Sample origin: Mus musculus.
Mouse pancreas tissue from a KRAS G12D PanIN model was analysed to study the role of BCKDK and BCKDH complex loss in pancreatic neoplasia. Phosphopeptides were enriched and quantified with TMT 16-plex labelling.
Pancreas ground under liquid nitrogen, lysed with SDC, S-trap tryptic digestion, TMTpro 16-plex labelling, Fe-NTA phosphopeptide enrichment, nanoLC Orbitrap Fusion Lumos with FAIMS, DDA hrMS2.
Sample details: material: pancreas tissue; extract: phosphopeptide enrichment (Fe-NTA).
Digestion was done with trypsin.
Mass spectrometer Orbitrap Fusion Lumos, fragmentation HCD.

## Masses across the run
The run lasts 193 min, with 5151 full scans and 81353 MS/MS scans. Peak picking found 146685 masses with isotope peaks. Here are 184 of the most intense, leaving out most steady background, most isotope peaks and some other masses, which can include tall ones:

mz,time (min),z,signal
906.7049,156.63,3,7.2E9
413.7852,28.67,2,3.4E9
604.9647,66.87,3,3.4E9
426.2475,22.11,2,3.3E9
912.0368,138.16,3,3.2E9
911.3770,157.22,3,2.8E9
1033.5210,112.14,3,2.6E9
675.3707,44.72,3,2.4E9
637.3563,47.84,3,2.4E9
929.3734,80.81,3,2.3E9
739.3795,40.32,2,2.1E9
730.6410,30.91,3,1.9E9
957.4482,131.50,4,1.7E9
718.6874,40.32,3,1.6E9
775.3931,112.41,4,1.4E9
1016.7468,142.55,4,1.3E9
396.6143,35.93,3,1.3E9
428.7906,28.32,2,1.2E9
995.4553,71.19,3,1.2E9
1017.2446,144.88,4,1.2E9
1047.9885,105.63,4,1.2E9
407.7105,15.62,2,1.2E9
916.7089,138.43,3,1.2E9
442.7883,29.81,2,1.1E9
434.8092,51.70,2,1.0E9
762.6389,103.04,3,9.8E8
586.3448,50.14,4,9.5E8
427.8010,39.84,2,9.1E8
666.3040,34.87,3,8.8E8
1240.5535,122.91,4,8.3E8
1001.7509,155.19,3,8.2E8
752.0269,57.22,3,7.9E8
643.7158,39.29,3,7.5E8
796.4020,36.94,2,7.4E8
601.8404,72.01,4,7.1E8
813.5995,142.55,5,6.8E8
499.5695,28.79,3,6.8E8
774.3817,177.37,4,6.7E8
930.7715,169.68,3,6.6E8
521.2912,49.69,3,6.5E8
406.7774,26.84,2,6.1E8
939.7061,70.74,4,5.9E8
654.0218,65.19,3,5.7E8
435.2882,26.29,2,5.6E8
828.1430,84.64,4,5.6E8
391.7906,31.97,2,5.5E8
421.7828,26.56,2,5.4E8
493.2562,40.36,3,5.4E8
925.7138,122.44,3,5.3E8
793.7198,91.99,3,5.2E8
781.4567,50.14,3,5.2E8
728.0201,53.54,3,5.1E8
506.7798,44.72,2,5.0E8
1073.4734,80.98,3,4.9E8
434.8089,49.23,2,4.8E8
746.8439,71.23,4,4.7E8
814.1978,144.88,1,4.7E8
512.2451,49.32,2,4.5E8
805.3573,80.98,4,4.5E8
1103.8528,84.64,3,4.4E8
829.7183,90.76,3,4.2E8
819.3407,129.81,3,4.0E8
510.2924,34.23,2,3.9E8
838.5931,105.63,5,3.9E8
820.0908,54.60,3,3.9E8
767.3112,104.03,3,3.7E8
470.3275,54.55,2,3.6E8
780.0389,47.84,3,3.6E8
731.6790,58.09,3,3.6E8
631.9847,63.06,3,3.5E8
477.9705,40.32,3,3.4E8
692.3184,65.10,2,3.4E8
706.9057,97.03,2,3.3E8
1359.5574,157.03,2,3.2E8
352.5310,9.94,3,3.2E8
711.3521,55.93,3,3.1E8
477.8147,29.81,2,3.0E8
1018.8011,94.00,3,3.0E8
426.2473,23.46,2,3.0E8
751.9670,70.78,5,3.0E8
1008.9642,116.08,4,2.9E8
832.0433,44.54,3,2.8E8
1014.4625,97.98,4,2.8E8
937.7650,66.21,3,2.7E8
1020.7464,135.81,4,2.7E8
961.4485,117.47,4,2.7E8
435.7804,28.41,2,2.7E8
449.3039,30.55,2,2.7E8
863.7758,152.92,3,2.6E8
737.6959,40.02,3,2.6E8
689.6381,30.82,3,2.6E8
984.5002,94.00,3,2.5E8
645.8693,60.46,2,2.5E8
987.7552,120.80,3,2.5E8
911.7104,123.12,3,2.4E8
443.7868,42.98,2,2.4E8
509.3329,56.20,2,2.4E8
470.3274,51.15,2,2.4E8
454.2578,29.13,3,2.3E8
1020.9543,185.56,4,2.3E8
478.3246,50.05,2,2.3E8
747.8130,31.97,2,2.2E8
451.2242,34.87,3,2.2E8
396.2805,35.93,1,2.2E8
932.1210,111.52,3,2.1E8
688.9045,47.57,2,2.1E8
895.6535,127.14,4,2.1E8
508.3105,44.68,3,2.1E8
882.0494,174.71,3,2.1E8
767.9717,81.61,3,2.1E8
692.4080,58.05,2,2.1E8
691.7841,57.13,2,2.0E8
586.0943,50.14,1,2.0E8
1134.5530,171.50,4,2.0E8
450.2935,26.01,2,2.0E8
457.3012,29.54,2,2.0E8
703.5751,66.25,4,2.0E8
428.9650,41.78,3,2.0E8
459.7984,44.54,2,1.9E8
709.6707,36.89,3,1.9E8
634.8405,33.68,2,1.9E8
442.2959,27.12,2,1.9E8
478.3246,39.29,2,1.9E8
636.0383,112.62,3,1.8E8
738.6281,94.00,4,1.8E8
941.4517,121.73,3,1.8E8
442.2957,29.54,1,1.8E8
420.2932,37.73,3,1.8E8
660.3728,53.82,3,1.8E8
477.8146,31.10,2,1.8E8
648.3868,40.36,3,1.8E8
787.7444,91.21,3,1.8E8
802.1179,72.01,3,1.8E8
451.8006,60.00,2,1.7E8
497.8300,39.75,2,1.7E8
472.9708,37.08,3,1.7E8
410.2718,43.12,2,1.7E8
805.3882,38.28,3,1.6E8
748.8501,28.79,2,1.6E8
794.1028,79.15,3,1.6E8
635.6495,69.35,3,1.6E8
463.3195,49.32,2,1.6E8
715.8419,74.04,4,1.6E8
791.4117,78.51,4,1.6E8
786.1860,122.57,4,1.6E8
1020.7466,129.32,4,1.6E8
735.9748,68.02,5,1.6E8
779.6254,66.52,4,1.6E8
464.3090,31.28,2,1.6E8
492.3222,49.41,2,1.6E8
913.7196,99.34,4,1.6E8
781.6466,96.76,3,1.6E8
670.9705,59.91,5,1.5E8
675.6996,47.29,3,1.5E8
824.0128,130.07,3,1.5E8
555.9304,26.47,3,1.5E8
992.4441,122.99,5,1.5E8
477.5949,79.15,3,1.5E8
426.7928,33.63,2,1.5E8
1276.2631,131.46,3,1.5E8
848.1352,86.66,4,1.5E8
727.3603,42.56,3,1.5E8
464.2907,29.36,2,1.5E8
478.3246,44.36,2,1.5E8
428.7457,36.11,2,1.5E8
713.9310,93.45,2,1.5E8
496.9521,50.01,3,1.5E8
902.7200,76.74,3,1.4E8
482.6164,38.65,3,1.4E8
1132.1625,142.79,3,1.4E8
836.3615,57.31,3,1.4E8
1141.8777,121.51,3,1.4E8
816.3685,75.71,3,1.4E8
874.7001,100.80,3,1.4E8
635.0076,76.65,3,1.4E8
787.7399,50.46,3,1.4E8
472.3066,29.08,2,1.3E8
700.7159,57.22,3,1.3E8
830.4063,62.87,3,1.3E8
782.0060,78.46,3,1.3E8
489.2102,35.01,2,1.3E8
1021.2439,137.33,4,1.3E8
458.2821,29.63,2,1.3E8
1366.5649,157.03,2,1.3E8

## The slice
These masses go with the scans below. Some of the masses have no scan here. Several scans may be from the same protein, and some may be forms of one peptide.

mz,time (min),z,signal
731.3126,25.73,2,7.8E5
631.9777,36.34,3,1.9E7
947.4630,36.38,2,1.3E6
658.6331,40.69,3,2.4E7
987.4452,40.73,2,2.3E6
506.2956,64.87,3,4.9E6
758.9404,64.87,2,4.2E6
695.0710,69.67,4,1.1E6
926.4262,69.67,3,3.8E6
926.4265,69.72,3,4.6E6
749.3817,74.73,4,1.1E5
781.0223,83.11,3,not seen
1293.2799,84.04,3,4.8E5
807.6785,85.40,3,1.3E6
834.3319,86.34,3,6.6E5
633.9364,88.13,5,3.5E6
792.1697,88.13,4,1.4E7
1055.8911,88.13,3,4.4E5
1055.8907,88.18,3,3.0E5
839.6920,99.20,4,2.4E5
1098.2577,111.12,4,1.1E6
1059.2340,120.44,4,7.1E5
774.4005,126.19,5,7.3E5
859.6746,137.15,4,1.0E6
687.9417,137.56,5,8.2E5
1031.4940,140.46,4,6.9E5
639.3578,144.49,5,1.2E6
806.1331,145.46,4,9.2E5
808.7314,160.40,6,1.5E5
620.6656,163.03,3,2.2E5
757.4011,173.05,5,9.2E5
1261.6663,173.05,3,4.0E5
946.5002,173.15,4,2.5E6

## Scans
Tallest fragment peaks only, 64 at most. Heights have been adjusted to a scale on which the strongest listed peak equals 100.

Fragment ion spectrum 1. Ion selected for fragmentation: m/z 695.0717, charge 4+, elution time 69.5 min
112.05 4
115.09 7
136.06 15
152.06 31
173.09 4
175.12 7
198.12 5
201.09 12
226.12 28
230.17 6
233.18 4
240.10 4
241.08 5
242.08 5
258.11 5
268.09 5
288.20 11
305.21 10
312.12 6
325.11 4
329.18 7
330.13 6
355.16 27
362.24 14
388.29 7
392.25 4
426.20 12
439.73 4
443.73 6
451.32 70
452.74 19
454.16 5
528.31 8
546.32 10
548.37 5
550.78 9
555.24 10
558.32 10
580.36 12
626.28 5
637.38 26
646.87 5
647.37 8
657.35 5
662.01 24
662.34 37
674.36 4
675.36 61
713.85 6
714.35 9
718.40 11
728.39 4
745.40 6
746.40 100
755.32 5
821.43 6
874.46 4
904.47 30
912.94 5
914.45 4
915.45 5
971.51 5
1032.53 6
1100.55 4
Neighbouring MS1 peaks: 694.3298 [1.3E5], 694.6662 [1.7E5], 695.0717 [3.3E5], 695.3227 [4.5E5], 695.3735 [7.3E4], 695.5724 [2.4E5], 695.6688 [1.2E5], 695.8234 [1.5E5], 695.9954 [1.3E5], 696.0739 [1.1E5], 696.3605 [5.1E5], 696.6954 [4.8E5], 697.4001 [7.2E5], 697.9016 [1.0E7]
Top hit: [TMTpro]-GPSEAPQEAEAEEGATS[Phospho]DGEK[TMTpro] (prob. 90%); [TMTpro]-GPSEAPQEAEAEEGAT[Phospho]SDGEK[TMTpro] (prob. 10%)
Localization is not certain.
Identified fragments for the first candidate: 173.09 is internal AT, 198.12 is internal PQ-CO, 201.09 is internal EA, 226.12 is internal PQ, 240.10 is internal QE-H2O, 258.11 is internal QE, 305.21 is cleaved tag, 312.12 is internal EAE-H2O, 330.13 is internal EAE, 355.16 is internal PQE, 362.24 is b1, 426.20 is internal EAPQ, 451.32 is y1, 528.31 is b3-H2O, 546.32 is b3, 555.24 is internal PQEAE, 580.36 is y2, 626.28 is internal PQEAEA, 637.38 is y3, 647.37 is a4, 657.35 is b4-H2O, 675.36 is b4, 718.40 is a5, 728.39 is b5-H2O, 746.40 is b5, 821.43 is y5-H3PO4, 971.51 is b7, 1100.55 is b8

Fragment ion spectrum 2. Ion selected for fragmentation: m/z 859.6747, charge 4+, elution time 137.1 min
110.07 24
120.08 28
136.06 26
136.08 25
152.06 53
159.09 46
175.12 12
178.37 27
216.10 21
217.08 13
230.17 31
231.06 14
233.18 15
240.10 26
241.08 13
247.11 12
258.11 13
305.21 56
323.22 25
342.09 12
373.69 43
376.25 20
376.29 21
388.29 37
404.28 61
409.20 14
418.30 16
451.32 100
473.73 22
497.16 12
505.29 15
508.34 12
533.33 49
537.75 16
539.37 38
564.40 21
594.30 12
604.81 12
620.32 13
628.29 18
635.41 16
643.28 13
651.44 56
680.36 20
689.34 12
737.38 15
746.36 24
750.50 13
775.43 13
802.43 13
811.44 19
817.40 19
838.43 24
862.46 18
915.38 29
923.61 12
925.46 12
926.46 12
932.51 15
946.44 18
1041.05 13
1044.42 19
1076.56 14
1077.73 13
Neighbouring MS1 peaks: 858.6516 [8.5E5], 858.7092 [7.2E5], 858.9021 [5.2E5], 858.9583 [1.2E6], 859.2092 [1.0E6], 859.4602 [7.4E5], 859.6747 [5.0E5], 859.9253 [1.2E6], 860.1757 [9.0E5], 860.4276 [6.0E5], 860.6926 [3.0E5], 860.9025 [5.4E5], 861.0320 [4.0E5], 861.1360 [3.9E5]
Top hit: [TMTpro]-AEDS[Phospho]GAEQLASEIEPSREESWVSIK[TMTpro] (prob. 99%)
Identified fragments: 159.09 is imm(W), 240.10 is internal GAE-H2O, 258.11 is internal GAE, 305.21 is cleaved tag, 376.25 is b1, 451.32 is y1, 505.29 is b2, 564.40 is y2, 620.32 is b3, 651.44 is y3, 689.34 is b4-H3PO4, 746.36 is b5-H3PO4, 750.50 is y4, 811.44 is y11++, 817.40 is b6-H3PO4, 915.38 is b6, 932.51 is y13++, 946.44 is b7-H3PO4, 1044.42 is b7

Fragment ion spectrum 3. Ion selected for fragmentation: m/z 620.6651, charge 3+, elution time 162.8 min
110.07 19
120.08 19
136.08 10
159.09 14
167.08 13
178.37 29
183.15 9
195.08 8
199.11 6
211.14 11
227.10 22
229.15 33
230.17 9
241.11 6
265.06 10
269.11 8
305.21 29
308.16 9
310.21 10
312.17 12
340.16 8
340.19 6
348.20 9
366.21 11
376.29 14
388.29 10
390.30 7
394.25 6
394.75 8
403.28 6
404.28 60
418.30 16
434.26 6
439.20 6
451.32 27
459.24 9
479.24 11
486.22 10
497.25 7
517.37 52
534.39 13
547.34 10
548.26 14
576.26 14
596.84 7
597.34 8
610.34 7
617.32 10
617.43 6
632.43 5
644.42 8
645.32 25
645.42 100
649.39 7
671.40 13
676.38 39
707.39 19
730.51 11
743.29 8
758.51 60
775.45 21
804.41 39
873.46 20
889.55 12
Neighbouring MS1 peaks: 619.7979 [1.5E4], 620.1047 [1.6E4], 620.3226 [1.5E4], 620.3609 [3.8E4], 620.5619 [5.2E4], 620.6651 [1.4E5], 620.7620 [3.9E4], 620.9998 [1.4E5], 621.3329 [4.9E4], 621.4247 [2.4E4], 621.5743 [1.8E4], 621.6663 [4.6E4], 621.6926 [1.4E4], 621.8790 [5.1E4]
Top hit: [TMTpro]-VIQLMPS[Phospho]PIMHPL (prob. 99%)
Identified fragments: 110.07 is imm(H), 211.14 is y2-H2O, 229.15 is y2, 241.11 is internal MH-CO, 265.06 is internal PS[Phospho], 269.11 is internal MH, 305.21 is cleaved tag, 348.20 is y3-H2O, 366.21 is y3, 376.29 is a1, 404.28 is b1, 479.24 is y4-H2O, 486.22 is y8++, 497.25 is y4, 517.37 is b2, 610.34 is y5, 617.43 is a3, 645.42 is b3, 707.39 is y6, 730.51 is a4, 743.29 is internal PS[Phospho]PIMH, 758.51 is b4, 873.46 is y8-H3PO4, 889.55 is b5

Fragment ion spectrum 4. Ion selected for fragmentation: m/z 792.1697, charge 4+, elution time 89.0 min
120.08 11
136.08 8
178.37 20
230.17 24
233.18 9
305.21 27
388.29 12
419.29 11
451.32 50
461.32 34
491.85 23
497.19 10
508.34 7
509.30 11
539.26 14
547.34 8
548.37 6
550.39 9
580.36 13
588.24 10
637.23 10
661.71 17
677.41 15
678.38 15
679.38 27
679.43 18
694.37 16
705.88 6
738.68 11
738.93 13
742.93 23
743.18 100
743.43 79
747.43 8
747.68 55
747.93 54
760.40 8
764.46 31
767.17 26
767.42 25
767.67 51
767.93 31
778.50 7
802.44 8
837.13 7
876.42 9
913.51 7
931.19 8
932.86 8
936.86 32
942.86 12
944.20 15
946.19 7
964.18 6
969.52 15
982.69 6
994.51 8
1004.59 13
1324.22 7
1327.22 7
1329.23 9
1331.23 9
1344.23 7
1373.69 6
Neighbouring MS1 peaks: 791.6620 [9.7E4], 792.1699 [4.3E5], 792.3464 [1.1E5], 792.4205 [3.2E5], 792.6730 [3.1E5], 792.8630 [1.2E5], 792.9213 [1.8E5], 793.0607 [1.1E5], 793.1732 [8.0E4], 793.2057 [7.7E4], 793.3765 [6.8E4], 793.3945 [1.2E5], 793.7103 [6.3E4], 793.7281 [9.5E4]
Top hit: [TMTpro]-RPS[Phospho]ES[Phospho]DK[TMTpro]EEELDK[TMTpro]VK[TMTpro] (prob. 90%)
Identified fragments: 305.21 is cleaved tag, 451.32 is y1, 461.32 is b1, 491.85 is y3++, 550.39 is y2, 677.41 is y9+++, 767.67 is precursor-H3PO4++++, 767.93 is precursor-H3PO4++++ iso1, 982.69 is y3

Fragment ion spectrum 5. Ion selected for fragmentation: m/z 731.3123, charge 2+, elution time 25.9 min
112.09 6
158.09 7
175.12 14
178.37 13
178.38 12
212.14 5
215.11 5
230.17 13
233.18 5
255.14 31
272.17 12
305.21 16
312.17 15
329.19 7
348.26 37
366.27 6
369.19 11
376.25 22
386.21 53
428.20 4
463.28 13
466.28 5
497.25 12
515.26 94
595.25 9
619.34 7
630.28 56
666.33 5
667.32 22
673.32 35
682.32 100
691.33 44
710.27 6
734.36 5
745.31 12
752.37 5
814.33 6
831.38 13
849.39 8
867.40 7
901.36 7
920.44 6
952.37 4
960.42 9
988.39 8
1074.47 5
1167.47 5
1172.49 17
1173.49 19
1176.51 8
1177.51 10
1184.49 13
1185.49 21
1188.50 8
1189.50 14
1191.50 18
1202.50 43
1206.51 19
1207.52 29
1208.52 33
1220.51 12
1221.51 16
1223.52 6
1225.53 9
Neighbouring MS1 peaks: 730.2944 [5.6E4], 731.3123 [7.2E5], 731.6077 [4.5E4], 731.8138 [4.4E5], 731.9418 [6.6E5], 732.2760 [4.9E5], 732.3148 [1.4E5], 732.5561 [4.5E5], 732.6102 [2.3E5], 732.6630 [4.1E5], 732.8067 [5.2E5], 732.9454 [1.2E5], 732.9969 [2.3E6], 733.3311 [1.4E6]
Top hit: [TMTpro]-ASSS[Phospho]DDEGGPR (prob. 85%); [TMTpro]-ASS[Phospho]SDDEGGPR (prob. 10%)
Localization is not certain.
Identified fragments for the first candidate: 112.09 is imm(R-NH3), 158.09 is y1-NH3, 175.12 is y1, 255.14 is y2-NH3, 272.17 is y2, 305.21 is cleaved tag, 312.17 is y3-NH3, 329.19 is y3, 348.26 is a1, 369.19 is y4-NH3, 376.25 is b1, 386.21 is y4, 463.28 is b2, 497.25 is y5-H2O, 515.26 is y5, 619.34 is b4-H3PO4, 630.28 is y6, 682.32 is precursor-H3PO4++, 734.36 is b5-H3PO4, 745.31 is y7, 814.33 is b5-H2O, 849.39 is b6-H3PO4, 901.36 is y9-H3PO4, 988.39 is y10-H3PO4

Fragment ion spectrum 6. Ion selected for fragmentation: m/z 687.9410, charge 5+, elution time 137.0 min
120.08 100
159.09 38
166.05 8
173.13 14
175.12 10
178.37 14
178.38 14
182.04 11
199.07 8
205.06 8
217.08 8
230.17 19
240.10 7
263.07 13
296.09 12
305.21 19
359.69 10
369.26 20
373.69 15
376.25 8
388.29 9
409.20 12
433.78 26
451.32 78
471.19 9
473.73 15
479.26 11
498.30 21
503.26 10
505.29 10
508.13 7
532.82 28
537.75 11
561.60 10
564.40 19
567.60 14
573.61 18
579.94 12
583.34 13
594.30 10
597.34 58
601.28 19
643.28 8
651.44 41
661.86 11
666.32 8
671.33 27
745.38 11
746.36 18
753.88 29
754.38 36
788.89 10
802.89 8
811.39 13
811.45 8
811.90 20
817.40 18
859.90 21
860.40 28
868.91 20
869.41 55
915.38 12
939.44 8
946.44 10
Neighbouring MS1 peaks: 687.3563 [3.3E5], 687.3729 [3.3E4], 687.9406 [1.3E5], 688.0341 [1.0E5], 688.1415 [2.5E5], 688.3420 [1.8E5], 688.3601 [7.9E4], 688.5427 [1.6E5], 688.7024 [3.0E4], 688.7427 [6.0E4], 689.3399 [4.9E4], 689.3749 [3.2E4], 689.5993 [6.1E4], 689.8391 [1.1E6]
The same neutral mass as scan 2, in a different charge state and at about the same time. The peaks in common include that scan's b1, b2, b6, y1, y2, y3 and y11++.
Top hit: [TMTpro]-AEDS[Phospho]GAEQLASEIEPSREESWVSIK[TMTpro] (prob. 90%)
Identified fragments: 159.09 is imm(W), 305.21 is cleaved tag, 376.25 is b1, 451.32 is y1, 505.29 is b2, 564.40 is y2, 651.44 is y3, 746.36 is b5-H3PO4, 811.45 is y11++, 817.40 is b6-H3PO4, 915.38 is b6, 946.44 is b7-H3PO4

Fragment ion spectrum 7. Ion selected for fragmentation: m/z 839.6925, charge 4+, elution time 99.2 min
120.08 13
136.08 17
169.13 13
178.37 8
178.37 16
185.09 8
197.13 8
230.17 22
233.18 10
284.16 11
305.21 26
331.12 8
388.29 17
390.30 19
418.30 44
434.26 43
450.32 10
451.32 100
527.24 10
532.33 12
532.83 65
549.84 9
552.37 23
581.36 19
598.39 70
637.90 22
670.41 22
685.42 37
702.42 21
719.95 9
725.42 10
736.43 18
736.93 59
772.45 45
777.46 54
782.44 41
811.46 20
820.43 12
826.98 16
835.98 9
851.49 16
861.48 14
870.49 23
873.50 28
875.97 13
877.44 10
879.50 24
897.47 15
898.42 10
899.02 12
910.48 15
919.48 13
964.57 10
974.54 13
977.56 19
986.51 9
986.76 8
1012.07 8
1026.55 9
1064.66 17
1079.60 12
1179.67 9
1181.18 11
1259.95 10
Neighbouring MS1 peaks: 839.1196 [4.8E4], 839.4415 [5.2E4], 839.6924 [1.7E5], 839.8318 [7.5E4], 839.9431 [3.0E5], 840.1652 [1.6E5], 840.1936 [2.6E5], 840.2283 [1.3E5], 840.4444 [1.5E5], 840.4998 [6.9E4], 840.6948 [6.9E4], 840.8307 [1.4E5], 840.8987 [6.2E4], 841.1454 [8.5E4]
Top hit: [TMTpro]-EPTK[TMTpro]PLES[Phospho]PTSPVSNETTSSFK[TMTpro] (prob. 98%)
Identified fragments: 120.08 is imm(F), 169.13 is internal PV-CO, 185.09 is internal SP, 197.13 is internal PV, 284.16 is internal SPV, 305.21 is cleaved tag, 331.12 is internal SNE, 434.26 is b1, 451.32 is y1, 527.24 is internal PVSNE, 532.83 is b4++, 581.36 is b5++, 598.39 is y2, 637.90 is b6++, 685.42 is y3, 702.42 is b7++, 736.93 is b8-H3PO4++, 772.45 is y4, 835.98 is b10-H3PO4++, 873.50 is y5, 875.97 is b10-H2O++, 879.50 is b11-H3PO4++, 919.48 is b11-H2O++, 974.54 is y6, 977.56 is b13-H3PO4++, 1026.55 is b13++, 1064.66 is b4

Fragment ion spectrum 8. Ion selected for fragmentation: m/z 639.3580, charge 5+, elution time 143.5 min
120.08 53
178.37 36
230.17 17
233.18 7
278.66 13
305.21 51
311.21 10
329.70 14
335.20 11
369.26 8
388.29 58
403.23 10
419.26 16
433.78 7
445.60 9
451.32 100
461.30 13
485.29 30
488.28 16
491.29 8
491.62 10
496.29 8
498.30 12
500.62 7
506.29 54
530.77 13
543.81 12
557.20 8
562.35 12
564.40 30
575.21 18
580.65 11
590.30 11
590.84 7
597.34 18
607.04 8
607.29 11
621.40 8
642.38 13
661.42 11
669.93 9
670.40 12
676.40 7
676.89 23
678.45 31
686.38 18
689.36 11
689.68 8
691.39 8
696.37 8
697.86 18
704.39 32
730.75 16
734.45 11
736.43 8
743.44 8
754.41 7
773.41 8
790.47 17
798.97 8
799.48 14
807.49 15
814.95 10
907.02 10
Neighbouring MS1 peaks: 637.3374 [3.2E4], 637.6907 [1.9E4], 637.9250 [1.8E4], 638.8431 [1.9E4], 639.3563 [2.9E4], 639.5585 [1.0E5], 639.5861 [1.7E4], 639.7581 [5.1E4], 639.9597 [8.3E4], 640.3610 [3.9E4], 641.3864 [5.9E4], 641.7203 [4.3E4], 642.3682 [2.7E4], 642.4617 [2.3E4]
Top hit: no confident match

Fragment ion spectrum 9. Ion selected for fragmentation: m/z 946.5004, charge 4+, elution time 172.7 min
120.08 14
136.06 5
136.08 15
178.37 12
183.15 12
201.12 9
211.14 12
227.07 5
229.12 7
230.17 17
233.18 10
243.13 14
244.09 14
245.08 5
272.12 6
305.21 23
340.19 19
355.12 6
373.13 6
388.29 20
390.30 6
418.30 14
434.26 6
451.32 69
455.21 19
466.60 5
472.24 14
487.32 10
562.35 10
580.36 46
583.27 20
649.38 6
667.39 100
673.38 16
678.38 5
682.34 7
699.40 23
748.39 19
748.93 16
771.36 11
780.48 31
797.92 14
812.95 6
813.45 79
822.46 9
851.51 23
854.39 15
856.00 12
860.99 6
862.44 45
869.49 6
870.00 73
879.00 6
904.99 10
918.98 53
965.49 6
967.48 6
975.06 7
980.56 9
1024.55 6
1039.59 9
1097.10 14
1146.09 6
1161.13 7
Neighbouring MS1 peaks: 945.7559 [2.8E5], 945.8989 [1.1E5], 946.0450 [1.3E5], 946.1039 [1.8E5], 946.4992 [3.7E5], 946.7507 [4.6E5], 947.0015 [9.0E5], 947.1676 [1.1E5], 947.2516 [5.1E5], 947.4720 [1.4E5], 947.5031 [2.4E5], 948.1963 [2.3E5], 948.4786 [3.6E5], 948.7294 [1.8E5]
Top hit: [TMTpro]-LS[Phospho]ADYEK[TMTpro]VELPLEDQVGDLEALSEK[TMTpro] (prob. 99%)
Identified fragments: 136.08 is imm(Y), 183.15 is internal LP-CO, 201.12 is internal LS, 211.14 is internal LP, 227.07 is internal ED-H2O, 229.12 is internal VE, 243.13 is internal EL, 244.09 is internal DQ, 245.08 is internal ED, 272.12 is internal VGD, 305.21 is cleaved tag, 340.19 is internal ELP, 355.12 is internal EDQ-H2O, 373.13 is internal EDQ, 390.30 is a1, 418.30 is b1, 451.32 is y1, 455.21 is internal PLED, 487.32 is b2-H3PO4, 562.35 is y2-H2O, 580.36 is y2, 583.27 is internal PLEDQ, 649.38 is y3-H2O, 667.39 is y3, 673.38 is b4-H3PO4, 682.34 is internal PLEDQV, 699.40 is b7-H3PO4++, 748.39 is b7++, 748.93 is b8-H3PO4++, 771.36 is b4, 780.48 is y4, 797.92 is b8++, 813.45 is b9-H3PO4++, 851.51 is y5, 862.44 is b9++, 870.00 is b10-H3PO4++, 918.98 is b10++, 965.49 is b6-H3PO4, 975.06 is b12-H3PO4++, 980.56 is y6, 1039.59 is b13-H3PO4++, 1097.10 is b14-H3PO4++, 1146.09 is b14++, 1161.13 is b15-H3PO4++

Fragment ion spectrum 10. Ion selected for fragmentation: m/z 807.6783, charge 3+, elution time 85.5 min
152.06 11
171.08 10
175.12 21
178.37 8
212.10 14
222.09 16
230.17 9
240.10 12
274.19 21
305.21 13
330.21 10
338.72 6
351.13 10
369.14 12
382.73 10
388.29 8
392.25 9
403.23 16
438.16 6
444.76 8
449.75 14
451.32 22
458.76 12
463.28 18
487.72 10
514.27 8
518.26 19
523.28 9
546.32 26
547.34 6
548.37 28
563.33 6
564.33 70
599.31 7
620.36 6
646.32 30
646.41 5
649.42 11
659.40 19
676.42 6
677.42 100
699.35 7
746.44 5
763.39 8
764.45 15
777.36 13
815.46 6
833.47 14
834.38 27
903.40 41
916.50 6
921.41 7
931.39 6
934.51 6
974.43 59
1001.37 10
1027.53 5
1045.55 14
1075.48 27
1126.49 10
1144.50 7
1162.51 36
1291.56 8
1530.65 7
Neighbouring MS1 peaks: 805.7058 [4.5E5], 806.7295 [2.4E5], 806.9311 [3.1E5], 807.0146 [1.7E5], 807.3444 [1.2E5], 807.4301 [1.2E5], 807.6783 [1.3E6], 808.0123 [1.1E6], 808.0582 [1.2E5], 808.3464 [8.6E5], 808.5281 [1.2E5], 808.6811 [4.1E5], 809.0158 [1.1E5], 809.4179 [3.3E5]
Top hit: [TMTpro]-SATLSS[Phospho]TESTAS[Phospho]GMQDEVR (prob. 80%); [TMTpro]-SATLSST[Phospho]ESTAS[Phospho]GMQDEVR (prob. 15%)
Localization is not certain.
Identified fragments for the first candidate: 175.12 is y1, 274.19 is y2, 305.21 is cleaved tag, 392.25 is b1, 403.23 is y3, 463.28 is b2, 487.72 is y9-H3PO4++, 518.26 is y4, 546.32 is b3-H2O, 564.33 is b3, 646.32 is y5, 649.42 is a4, 659.40 is b4-H2O, 677.42 is b4, 746.44 is b5-H2O, 764.45 is b5, 777.36 is y6, 833.47 is b6-H3PO4, 834.38 is y7, 903.40 is y8-H3PO4, 934.51 is b7-H3PO4, 974.43 is y9-H3PO4, 1001.37 is y8, 1075.48 is y10-H3PO4, 1162.51 is y11-H3PO4, 1291.56 is y12-H3PO4

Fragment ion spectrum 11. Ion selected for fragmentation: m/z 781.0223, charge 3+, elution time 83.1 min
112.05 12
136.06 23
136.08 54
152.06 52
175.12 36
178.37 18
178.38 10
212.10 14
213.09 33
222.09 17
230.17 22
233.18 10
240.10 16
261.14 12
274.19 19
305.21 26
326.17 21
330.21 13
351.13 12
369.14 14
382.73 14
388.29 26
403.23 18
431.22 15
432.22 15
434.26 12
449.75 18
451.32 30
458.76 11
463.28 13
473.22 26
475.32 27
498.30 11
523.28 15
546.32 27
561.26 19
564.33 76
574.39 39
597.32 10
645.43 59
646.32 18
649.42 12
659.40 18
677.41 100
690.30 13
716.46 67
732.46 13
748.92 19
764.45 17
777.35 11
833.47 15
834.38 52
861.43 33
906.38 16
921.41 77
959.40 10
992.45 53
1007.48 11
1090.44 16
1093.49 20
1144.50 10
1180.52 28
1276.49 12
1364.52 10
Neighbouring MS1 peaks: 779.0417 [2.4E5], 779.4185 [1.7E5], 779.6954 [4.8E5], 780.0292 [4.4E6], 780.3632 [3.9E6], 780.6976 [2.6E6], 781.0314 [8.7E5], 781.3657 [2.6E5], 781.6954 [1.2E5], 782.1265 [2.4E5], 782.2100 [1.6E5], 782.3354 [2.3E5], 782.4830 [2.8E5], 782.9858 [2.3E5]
Top hit: [TMTpro]-SATLSS[Phospho]TESTASGMQDEVR (prob. 75%); [TMTpro]-SATLSST[Phospho]ESTASGMQDEVR (prob. 20%)
Localization is not certain.
Identified fragments for the first candidate: 175.12 is y1, 274.19 is y2, 305.21 is cleaved tag, 403.23 is y3, 463.28 is b2, 546.32 is b3-H2O, 564.33 is b3, 646.32 is y5, 649.42 is a4, 659.40 is b4-H2O, 677.41 is b4, 764.45 is b5, 777.35 is y6, 833.47 is b6-H3PO4, 834.38 is y7, 921.41 is y8, 992.45 is y9, 1093.49 is y10, 1180.52 is y11

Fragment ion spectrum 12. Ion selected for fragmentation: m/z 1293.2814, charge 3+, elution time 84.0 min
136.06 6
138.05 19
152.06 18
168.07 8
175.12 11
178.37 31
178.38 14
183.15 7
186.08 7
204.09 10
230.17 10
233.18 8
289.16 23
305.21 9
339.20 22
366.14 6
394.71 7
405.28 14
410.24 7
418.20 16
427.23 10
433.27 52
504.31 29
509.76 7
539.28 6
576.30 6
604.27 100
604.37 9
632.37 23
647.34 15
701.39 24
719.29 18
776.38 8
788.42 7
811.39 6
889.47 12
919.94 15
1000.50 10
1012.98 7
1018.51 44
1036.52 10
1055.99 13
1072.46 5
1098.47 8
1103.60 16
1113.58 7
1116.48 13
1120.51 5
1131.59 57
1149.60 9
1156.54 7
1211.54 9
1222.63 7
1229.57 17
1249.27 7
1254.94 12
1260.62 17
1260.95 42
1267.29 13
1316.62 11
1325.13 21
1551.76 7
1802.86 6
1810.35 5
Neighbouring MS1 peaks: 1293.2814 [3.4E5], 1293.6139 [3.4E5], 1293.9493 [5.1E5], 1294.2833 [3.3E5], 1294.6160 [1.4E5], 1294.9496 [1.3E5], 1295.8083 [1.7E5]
Top hit: [TMTpro]-QAQS[Phospho]STEIPLQAESGQGTEEEAAK[TMTpro]DGEENR (prob. 65%); [TMTpro]-QAQSS[Phospho]TEIPLQAESGQGTEEEAAK[TMTpro]DGEENR (prob. 30%)
Localization is not certain.
Identified fragments for the first candidate: 175.12 is y1, 289.16 is y2, 305.21 is cleaved tag, 339.20 is internal PLQ, 405.28 is a1, 410.24 is internal PLQA, 418.20 is y3, 433.27 is b1, 504.31 is b2, 539.28 is internal PLQAE, 576.30 is y7++, 604.27 is y5, 604.37 is a3, 632.37 is b3, 647.34 is y9++, 701.39 is b4-H3PO4, 719.29 is y6, 776.38 is y11++, 788.42 is b5-H3PO4, 889.47 is b6-H3PO4, 919.94 is y14++, 1018.51 is b7-H3PO4, 1055.99 is y17++, 1098.47 is b7-H2O, 1116.48 is b7, 1120.51 is y18++, 1131.59 is b8-H3PO4, 1222.63 is y8, 1229.57 is b8, 1260.62 is precursor-H3PO4+++, 1260.95 is precursor-H3PO4+++ iso1, 1316.62 is y22-NH3++, 1325.13 is y22++, 1551.76 is y11

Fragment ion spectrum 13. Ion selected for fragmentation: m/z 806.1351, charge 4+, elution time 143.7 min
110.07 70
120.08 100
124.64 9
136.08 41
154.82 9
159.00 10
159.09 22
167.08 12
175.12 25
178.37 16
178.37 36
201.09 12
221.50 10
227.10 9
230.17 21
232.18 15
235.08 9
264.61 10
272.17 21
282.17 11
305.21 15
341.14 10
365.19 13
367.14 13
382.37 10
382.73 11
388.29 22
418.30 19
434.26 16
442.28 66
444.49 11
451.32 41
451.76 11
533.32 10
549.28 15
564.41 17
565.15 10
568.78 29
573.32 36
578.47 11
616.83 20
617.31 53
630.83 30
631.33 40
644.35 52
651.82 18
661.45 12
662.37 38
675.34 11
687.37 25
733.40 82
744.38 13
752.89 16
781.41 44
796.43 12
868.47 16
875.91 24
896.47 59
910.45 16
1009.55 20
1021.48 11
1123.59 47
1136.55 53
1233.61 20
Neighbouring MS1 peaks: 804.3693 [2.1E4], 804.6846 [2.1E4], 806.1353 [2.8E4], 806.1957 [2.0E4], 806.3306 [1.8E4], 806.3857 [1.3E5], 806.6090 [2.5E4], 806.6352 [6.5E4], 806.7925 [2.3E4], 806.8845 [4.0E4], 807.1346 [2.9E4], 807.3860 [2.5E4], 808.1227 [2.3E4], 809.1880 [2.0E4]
Top hit: [TMTpro]-EDLAYLNHIMVSMS[Phospho]PPEEHAMPIGR (prob. 95%)
Identified fragments: 110.07 is imm(H), 136.08 is imm(Y), 175.12 is y1, 227.10 is internal PE, 305.21 is cleaved tag, 365.19 is internal LNH, 434.26 is b1, 442.28 is y4, 549.28 is b2, 568.78 is y10++, 573.32 is y5, 617.31 is y11++, 630.83 is b8++, 631.33 is b8++ iso1, 644.35 is y6, 651.82 is y12-H3PO4++, 662.37 is b3, 687.37 is b9++, 733.40 is b4, 744.38 is b10-NH3++, 752.89 is b10++, 781.41 is y7, 868.47 is a5, 875.91 is y16-H3PO4++, 896.47 is b5, 910.45 is y8, 1009.55 is b6, 1021.48 is y9-H2O, 1123.59 is b7, 1136.55 is y10, 1233.61 is y11

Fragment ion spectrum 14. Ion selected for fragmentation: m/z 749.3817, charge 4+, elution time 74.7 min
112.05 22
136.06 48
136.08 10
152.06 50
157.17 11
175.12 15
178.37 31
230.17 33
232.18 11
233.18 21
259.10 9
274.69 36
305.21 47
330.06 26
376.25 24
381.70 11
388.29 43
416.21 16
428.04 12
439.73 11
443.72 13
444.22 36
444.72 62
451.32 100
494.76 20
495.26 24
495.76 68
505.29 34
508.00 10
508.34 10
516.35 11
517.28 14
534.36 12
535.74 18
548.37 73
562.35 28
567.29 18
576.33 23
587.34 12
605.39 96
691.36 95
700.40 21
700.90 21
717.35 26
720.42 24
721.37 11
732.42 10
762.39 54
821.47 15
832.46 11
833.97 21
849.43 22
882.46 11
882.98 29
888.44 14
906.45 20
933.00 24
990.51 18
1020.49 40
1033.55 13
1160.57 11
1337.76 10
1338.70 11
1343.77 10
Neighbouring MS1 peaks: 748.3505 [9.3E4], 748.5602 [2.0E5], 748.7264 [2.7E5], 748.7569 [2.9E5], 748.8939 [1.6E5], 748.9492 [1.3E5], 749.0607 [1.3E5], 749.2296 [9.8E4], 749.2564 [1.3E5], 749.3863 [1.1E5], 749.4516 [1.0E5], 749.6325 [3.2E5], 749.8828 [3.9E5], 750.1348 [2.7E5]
Top hit: [TMTpro]-AEADASGNLTK[TMTpro]ES[Phospho]PDTNGPK[TMTpro] (prob. 85%); anything else (prob. 15%)
Identified fragments: 259.10 is internal SGN, 274.69 is y2++, 305.21 is cleaved tag, 376.25 is b1, 451.32 is y1, 505.29 is b2, 548.37 is y2, 576.33 is b3, 605.39 is y3, 691.36 is b4, 762.39 is b5, 833.97 is b11++, 849.43 is b6, 888.44 is b7-H2O, 906.45 is b7, 933.00 is b13-H3PO4++, 1020.49 is b8

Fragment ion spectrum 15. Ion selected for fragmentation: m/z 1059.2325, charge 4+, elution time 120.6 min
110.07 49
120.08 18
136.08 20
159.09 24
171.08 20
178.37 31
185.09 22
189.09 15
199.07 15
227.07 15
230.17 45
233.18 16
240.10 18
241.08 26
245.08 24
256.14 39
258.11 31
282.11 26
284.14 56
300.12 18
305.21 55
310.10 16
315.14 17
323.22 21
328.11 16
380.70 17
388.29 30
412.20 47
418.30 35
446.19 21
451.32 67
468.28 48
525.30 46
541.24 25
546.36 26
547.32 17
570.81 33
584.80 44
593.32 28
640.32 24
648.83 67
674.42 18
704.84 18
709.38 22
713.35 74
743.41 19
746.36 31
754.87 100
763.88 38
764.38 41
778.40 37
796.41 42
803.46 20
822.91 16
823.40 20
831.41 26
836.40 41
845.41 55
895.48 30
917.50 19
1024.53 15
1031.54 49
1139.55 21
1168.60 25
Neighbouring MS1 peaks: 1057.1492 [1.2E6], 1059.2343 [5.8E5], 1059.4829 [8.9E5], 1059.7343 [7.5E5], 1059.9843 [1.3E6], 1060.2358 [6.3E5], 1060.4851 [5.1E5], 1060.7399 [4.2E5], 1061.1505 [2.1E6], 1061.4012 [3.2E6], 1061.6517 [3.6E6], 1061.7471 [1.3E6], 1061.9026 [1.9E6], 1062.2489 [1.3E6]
Top hit: [TMTpro]-LQQENNHQETYPLSVS[Phospho]PVENNHC[Carbamidomethyl]LPSSPWQEST (prob. 30%); [TMTpro]-LQQENNHQETYPLSVSPVENNHC[Carbamidomethyl]LPSS[Phospho]PWQEST (prob. 20%); [TMTpro]-LQQENNHQETY[Phospho]PLSVSPVENNHC[Carbamidomethyl]LPSSPWQEST (prob. 10%); [TMTpro]-LQQENNHQETYPLS[Phospho]VSPVENNHC[Carbamidomethyl]LPSSPWQEST (prob. 10%); anything else (prob. 30%)
Localization is not certain.
Identified fragments for the first candidate: 110.07 is imm(H), 136.08 is imm(Y), 159.09 is imm(W), 189.09 is y2-H2O, 305.21 is cleaved tag, 412.20 is internal PWQ, 418.30 is b1, 446.19 is y4-H2O, 541.24 is internal PWQE, 546.36 is b2, 584.80 is b7++, 640.32 is b8-NH3++, 648.83 is b8++, 674.42 is b3, 704.84 is b9-NH3++, 713.35 is b9++, 754.87 is b10-H2O++, 763.88 is b10++, 764.38 is b10++ iso1, 803.46 is b4, 836.40 is b11-H2O++, 845.41 is b11++, 917.50 is b5, 1031.54 is b6, 1168.60 is b7

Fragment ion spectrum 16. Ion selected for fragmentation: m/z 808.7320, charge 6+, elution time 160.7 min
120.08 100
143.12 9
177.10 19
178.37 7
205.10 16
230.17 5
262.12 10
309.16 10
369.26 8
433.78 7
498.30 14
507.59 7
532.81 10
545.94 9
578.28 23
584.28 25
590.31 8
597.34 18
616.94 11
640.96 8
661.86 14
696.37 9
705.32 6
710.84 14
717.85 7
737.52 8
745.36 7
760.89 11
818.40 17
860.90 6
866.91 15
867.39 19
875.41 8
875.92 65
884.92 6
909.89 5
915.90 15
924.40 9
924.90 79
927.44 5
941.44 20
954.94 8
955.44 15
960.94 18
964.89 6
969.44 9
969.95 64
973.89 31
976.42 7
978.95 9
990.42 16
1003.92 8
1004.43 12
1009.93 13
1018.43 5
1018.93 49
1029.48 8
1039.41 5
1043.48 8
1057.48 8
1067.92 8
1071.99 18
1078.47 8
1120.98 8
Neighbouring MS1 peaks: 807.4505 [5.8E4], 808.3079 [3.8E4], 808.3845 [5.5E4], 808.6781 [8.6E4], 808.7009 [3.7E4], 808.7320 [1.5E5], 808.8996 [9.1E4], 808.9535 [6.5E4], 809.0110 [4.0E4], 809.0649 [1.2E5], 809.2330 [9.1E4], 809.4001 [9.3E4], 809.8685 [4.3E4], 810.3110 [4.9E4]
Top hit: no peptide assigned

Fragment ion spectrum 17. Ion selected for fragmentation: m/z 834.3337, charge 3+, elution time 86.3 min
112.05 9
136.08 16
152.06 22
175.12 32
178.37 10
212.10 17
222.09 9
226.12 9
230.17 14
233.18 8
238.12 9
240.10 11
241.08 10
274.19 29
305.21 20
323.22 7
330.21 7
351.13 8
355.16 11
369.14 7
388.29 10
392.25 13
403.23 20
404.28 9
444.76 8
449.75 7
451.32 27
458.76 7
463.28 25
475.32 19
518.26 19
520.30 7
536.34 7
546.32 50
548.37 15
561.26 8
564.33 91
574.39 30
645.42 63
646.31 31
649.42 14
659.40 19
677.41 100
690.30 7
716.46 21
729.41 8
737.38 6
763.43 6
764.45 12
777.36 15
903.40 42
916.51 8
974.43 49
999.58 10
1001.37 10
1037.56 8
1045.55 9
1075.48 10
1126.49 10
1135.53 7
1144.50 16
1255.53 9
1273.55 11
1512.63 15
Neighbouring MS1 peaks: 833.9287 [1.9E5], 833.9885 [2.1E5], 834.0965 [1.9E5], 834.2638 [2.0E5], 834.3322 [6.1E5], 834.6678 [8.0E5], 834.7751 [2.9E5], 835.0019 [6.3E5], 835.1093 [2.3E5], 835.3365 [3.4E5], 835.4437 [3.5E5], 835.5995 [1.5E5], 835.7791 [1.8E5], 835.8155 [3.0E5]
Top hit: [TMTpro]-SATLSS[Phospho]TES[Phospho]TAS[Phospho]GMQDEVR (prob. 45%); [TMTpro]-SATLSS[Phospho]T[Phospho]ESTAS[Phospho]GMQDEVR (prob. 30%); [TMTpro]-SATLSST[Phospho]ES[Phospho]TAS[Phospho]GMQDEVR (prob. 20%)
Localization is not certain.
Identified fragments for the first candidate: 175.12 is y1, 274.19 is y2, 305.21 is cleaved tag, 392.25 is b1, 403.23 is y3, 463.28 is b2, 518.26 is y4, 536.34 is a3, 546.32 is b3-H2O, 564.33 is b3, 646.31 is y5, 649.42 is a4, 659.40 is b4-H2O, 677.41 is b4, 764.45 is b5, 777.36 is y6, 903.40 is y8-H3PO4, 974.43 is y9-H3PO4, 1001.37 is y8, 1075.48 is y10-H3PO4

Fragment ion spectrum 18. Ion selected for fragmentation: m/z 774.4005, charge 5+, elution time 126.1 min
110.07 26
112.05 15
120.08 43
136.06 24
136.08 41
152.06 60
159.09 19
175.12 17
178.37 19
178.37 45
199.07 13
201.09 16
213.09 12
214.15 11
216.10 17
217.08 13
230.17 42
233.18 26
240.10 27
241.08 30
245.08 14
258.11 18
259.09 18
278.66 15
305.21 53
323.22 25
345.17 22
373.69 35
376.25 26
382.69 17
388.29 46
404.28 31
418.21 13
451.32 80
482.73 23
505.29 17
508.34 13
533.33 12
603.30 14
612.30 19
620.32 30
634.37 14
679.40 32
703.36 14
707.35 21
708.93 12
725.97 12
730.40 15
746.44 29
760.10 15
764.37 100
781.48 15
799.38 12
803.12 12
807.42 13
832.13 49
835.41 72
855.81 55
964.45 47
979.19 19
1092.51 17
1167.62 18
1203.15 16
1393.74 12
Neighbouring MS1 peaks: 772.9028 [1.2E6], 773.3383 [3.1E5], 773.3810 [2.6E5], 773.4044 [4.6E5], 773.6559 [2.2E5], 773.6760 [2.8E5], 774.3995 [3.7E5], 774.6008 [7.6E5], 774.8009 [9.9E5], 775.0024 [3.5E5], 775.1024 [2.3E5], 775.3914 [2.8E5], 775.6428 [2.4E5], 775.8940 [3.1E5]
Top hit: [TMTpro]-AEDSGAEQLASEIEPSREESWVS[Phospho]IK[TMTpro]K[TMTpro] (prob. 30%); [TMTpro]-AEDSGAEQLASEIEPSREES[Phospho]WVSIK[TMTpro]K[TMTpro] (prob. 20%); [TMTpro]-AEDSGAEQLASEIEPS[Phospho]REESWVSIK[TMTpro]K[TMTpro] (prob. 20%); [TMTpro]-AEDSGAEQLAS[Phospho]EIEPSREESWVSIK[TMTpro]K[TMTpro] (prob. 15%)
Localization is not certain.
Identified fragments for the first candidate: 159.09 is imm(W), 216.10 is internal SGA, 240.10 is internal GAE-H2O, 258.11 is internal GAE, 305.21 is cleaved tag, 376.25 is b1, 451.32 is y1, 505.29 is b2, 620.32 is b3, 707.35 is b4, 764.37 is b5, 807.42 is a6, 835.41 is b6, 964.45 is b7, 1092.51 is b8

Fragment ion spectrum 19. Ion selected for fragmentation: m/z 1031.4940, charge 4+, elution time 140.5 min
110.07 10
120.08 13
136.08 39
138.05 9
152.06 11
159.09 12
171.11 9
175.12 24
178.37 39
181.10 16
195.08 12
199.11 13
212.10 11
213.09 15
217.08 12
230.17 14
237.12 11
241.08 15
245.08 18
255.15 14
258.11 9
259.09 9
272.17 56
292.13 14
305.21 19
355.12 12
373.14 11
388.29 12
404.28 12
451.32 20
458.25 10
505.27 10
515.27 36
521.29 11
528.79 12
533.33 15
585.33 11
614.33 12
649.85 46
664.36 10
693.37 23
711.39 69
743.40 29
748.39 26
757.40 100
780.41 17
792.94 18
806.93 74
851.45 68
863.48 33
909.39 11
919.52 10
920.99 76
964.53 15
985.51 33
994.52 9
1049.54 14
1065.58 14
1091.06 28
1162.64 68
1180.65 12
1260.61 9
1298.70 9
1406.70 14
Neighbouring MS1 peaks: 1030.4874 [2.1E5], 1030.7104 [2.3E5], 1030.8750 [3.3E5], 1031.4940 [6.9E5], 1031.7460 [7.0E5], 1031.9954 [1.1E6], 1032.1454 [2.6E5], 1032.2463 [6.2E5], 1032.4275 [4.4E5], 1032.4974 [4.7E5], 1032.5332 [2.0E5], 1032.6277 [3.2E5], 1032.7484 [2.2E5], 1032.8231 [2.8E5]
Top hit: [TMTpro]-TDRLEHLESQVLDEQTYQEDEPTIAS[Phospho]PVGWPR (prob. 99%)
Identified fragments: 110.07 is imm(H), 136.08 is imm(Y), 159.09 is imm(W), 171.11 is internal PT-CO, 175.12 is y1, 181.10 is internal PT-H2O, 199.11 is internal PT, 217.08 is internal ES, 245.08 is internal DE, 255.15 is y2-NH3, 258.11 is internal EQ, 272.17 is y2, 292.13 is internal YQ, 305.21 is cleaved tag, 355.12 is internal DEQ-H2O, 373.14 is internal DEQ, 458.25 is y3, 505.27 is b10+++, 515.27 is y4, 521.29 is b2, 528.79 is b6++, 585.33 is b7++, 649.85 is b8++, 693.37 is b9++, 711.39 is y6, 748.39 is b10-H2O++, 757.40 is b10++, 780.41 is y7-H3PO4, 806.93 is b11++, 851.45 is y8-H3PO4, 863.48 is b12++, 919.52 is b5, 920.99 is b13++, 964.53 is y9-H3PO4, 985.51 is b14++, 1049.54 is b15++, 1065.58 is y10-H3PO4, 1091.06 is b16-H2O++, 1162.64 is y11-H3PO4, 1260.61 is y11, 1298.70 is b8, 1406.70 is y13-H3PO4

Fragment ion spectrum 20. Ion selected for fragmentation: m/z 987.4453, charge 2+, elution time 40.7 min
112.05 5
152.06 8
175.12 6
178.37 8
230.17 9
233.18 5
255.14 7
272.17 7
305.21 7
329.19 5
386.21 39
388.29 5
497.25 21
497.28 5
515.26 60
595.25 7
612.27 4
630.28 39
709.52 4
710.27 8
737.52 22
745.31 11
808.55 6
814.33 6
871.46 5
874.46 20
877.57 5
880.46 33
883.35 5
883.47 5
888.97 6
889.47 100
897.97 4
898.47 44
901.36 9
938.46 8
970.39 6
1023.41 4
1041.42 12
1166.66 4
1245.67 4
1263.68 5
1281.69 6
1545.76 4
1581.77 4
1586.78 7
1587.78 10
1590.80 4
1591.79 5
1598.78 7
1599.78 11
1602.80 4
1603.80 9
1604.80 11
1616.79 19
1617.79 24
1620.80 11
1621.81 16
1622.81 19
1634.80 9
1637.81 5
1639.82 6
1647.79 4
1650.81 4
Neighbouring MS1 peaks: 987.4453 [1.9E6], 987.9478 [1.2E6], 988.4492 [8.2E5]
Against scan 5, this peptide measures about 512.27 Da heavier. The peaks in common include that scan's y1, y2, y3, y4, y5, y6 and y7.
Top hit: [TMTpro]-K[TMTpro]AS[Phospho]SS[Phospho]DDEGGPR (prob. 85%); [TMTpro]-K[TMTpro]AS[Phospho]S[Phospho]SDDEGGPR (prob. 10%)
Localization is not certain.
Identified fragments for the first candidate: 175.12 is y1, 255.14 is y2-NH3, 272.17 is y2, 305.21 is cleaved tag, 329.19 is y3, 386.21 is y4, 497.25 is y5-H2O, 515.26 is y5, 612.27 is y6-H2O, 630.28 is y6, 709.52 is a1, 737.52 is b1, 745.31 is y7, 808.55 is b2, 814.33 is y8-H3PO4, 877.57 is b3-H3PO4, 901.36 is y9-H3PO4, 938.46 is precursor-H3PO4++

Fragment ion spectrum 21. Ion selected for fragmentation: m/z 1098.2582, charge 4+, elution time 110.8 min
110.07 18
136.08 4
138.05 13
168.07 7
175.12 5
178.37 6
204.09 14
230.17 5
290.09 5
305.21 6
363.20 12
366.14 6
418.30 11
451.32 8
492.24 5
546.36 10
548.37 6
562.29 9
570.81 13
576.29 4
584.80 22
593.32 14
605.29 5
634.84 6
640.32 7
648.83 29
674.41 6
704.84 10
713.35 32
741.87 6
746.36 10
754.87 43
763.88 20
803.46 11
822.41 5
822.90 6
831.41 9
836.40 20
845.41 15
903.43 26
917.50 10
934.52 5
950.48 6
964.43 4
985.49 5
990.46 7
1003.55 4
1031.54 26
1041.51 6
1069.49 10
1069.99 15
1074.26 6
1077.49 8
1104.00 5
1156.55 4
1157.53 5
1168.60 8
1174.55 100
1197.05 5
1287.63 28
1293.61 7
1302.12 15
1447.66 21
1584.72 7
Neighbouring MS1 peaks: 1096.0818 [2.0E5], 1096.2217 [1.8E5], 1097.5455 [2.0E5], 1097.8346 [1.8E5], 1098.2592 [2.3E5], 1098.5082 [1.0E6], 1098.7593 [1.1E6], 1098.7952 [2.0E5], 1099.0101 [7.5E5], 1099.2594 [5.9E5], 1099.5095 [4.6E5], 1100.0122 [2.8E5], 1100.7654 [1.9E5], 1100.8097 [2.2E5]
Top hit: [TMTpro]-LQQENNHQETYPLSVS[Phospho]PVENNHC[Carbamidomethyl]LPSSPWQESTR (prob. 95%)
Identified fragments: 110.07 is imm(H), 136.08 is imm(Y), 175.12 is y1, 305.21 is cleaved tag, 363.20 is y3, 418.30 is b1, 492.24 is y4, 546.36 is b2, 576.29 is b7-NH3++, 584.80 is b7++, 640.32 is b8-NH3++, 648.83 is b8++, 674.41 is b3, 704.84 is b9-NH3++, 713.35 is b9++, 754.87 is b10-H2O++, 763.88 is b10++, 803.46 is b4, 836.40 is b11-H2O++, 845.41 is b11++, 903.43 is y7, 917.50 is b5, 950.48 is b13++, 985.49 is b14-NH3++, 990.46 is y8, 1003.55 is a6, 1031.54 is b6, 1069.49 is y18++, 1069.99 is y18++ iso1, 1077.49 is y9, 1104.00 is y19-H3PO4++, 1168.60 is b7, 1174.55 is y10, 1197.05 is y21-H3PO4++, 1287.63 is y11, 1302.12 is y23-H3PO4++, 1447.66 is y12, 1584.72 is y13

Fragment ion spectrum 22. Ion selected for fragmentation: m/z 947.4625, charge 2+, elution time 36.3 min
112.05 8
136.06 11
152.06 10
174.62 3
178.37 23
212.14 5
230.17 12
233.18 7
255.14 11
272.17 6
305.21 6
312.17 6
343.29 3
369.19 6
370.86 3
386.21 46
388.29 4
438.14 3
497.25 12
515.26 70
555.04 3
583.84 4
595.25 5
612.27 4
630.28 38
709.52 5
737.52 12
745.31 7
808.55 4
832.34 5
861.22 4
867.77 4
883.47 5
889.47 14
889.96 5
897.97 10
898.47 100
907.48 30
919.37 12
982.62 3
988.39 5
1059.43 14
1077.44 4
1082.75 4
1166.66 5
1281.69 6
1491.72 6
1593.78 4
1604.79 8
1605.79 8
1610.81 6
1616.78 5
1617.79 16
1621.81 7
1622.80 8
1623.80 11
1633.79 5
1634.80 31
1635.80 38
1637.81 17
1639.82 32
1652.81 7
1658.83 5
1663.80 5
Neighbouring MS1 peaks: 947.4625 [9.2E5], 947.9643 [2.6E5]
Compared with scan 20, this peptide measures about 79.97 Da lighter. Recurring here: scan 20's b1, b2, y2, y4, y5, y6 and y7.
Top hit: [TMTpro]-K[TMTpro]AS[Phospho]SSDDEGGPR (prob. 95%)
Identified fragments: 255.14 is y2-NH3, 272.17 is y2, 305.21 is cleaved tag, 312.17 is y3-NH3, 369.19 is y4-NH3, 386.21 is y4, 497.25 is y5-H2O, 515.26 is y5, 583.84 is b6-H3PO4++, 612.27 is y6-H2O, 630.28 is y6, 709.52 is a1, 737.52 is b1, 745.31 is y7, 808.55 is b2, 832.34 is y8, 898.47 is precursor-H3PO4++, 919.37 is y9, 988.39 is y10-H3PO4, 1059.43 is y11-H3PO4, 1166.66 is b6-H3PO4, 1281.69 is b7-H3PO4

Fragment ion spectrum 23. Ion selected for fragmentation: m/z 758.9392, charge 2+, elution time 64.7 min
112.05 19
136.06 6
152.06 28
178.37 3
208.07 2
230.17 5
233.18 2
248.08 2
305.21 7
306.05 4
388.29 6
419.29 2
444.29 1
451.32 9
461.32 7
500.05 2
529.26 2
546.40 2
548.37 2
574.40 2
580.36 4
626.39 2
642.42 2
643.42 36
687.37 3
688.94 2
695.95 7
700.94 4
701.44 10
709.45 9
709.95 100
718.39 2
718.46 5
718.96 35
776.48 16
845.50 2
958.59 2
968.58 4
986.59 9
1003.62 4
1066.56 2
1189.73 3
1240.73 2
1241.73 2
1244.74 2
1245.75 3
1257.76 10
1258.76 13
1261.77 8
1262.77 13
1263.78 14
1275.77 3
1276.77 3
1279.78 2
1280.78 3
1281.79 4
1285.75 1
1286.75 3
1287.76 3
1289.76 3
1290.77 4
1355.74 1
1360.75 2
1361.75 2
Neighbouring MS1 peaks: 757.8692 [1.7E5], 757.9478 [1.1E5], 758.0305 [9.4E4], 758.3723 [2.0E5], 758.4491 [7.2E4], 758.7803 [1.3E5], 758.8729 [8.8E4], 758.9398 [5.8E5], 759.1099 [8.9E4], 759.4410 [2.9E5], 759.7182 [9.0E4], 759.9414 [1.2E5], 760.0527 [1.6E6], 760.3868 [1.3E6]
Top hit: [TMTpro]-RLS[Phospho]PVEK[TMTpro] (prob. 99%)
Identified fragments: 305.21 is cleaved tag, 451.32 is y1, 461.32 is b1, 546.40 is a2, 574.40 is b2, 580.36 is y2, 643.42 is b3-H3PO4, 709.95 is precursor-H3PO4++, 776.48 is y4, 845.50 is y5-H3PO4, 958.59 is y6-H3PO4, 968.58 is b6-H3PO4, 1066.56 is b6

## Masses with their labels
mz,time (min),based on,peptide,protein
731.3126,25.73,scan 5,[TMTpro]-ASSS[Phospho]DDEGGPR (site uncertain),Akap12
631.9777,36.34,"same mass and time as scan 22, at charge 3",[TMTpro]-K[TMTpro]AS[Phospho]SSDDEGGPR,Akap12
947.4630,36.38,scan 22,[TMTpro]-K[TMTpro]AS[Phospho]SSDDEGGPR,Akap12
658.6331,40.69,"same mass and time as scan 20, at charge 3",[TMTpro]-K[TMTpro]AS[Phospho]SS[Phospho]DDEGGPR (site uncertain),Akap12
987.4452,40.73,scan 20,[TMTpro]-K[TMTpro]AS[Phospho]SS[Phospho]DDEGGPR (site uncertain),Akap12
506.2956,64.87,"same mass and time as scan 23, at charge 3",[TMTpro]-RLS[Phospho]PVEK[TMTpro],Etv6
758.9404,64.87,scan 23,[TMTpro]-RLS[Phospho]PVEK[TMTpro],Etv6
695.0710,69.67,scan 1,[TMTpro]-GPSEAPQEAEAEEGATS[Phospho]DGEK[TMTpro] (site uncertain),Akap12
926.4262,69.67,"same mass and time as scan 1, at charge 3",[TMTpro]-GPSEAPQEAEAEEGATS[Phospho]DGEK[TMTpro] (site uncertain),Akap12
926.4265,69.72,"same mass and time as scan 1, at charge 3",[TMTpro]-GPSEAPQEAEAEEGATS[Phospho]DGEK[TMTpro] (site uncertain),Akap12
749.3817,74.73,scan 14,[TMTpro]-AEADASGNLTK[TMTpro]ES[Phospho]PDTNGPK[TMTpro],Akap12
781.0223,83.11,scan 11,[TMTpro]-SATLSS[Phospho]TESTASGMQDEVR (site uncertain),Akap12
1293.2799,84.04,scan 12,[TMTpro]-QAQS[Phospho]STEIPLQAESGQGTEEEAAK[TMTpro]DGEENR (site uncertain),Akap12
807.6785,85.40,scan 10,[TMTpro]-SATLSS[Phospho]TESTAS[Phospho]GMQDEVR (site uncertain),Akap12
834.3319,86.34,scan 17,[TMTpro]-SATLSS[Phospho]TES[Phospho]TAS[Phospho]GMQDEVR (site uncertain),Akap12
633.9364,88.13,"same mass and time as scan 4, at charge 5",[TMTpro]-RPS[Phospho]ES[Phospho]DK[TMTpro]EEELDK[TMTpro]VK[TMTpro],Akap12
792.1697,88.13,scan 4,[TMTpro]-RPS[Phospho]ES[Phospho]DK[TMTpro]EEELDK[TMTpro]VK[TMTpro],Akap12
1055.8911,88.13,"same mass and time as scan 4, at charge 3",[TMTpro]-RPS[Phospho]ES[Phospho]DK[TMTpro]EEELDK[TMTpro]VK[TMTpro],Akap12
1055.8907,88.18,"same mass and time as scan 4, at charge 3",[TMTpro]-RPS[Phospho]ES[Phospho]DK[TMTpro]EEELDK[TMTpro]VK[TMTpro],Akap12
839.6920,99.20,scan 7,[TMTpro]-EPTK[TMTpro]PLES[Phospho]PTSPVSNETTSSFK[TMTpro],Akap12
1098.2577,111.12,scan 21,[TMTpro]-LQQENNHQETYPLSVS[Phospho]PVENNHC[Carbamidomethyl]LPSSPWQESTR,Etv6
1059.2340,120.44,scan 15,[TMTpro]-LQQENNHQETYPLSVS[Phospho]PVENNHC[Carbamidomethyl]LPSSPWQEST (only a guess),"Etv6, if the peptide is right"
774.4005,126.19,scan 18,[TMTpro]-AEDSGAEQLASEIEPSREESWVS[Phospho]IK[TMTpro]K[TMTpro] (site uncertain),Akap12
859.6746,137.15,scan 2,[TMTpro]-AEDS[Phospho]GAEQLASEIEPSREESWVSIK[TMTpro],Akap12
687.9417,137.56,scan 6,[TMTpro]-AEDS[Phospho]GAEQLASEIEPSREESWVSIK[TMTpro],Akap12
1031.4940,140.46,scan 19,[TMTpro]-TDRLEHLESQVLDEQTYQEDEPTIAS[Phospho]PVGWPR,Etv6
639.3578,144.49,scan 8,not assigned,-
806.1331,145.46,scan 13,[TMTpro]-EDLAYLNHIMVSMS[Phospho]PPEEHAMPIGR,Etv6
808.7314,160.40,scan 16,not assigned,-
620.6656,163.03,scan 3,[TMTpro]-VIQLMPS[Phospho]PIMHPL,Etv6
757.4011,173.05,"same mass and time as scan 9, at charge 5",[TMTpro]-LS[Phospho]ADYEK[TMTpro]VELPLEDQVGDLEALSEK[TMTpro],Akap12
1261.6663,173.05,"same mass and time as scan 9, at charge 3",[TMTpro]-LS[Phospho]ADYEK[TMTpro]VELPLEDQVGDLEALSEK[TMTpro],Akap12
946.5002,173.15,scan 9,[TMTpro]-LS[Phospho]ADYEK[TMTpro]VELPLEDQVGDLEALSEK[TMTpro],Akap12

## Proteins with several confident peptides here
- Scans 1, 2, 4, 5, 6, 7, 9, 10, 11, 12, 14, 17, 18, 20 and 22: 11 peptides of A-kinase anchor protein 12 (Akap12, Q9WTQ5). These scans cover residues 231-260, 263-284, 349-373, 568-588, 611-644, 680-691, 764-789 and 1633-1652 of its 1684 residues.
- Scans 3, 13, 19, 21 and 23: 5 peptides of Transcription factor ETV6 (Etv6, P97360). These scans cover residues 213-219, 225-271, 306-330 and 427-458 of its 485 residues. Scan 15 may belong here too.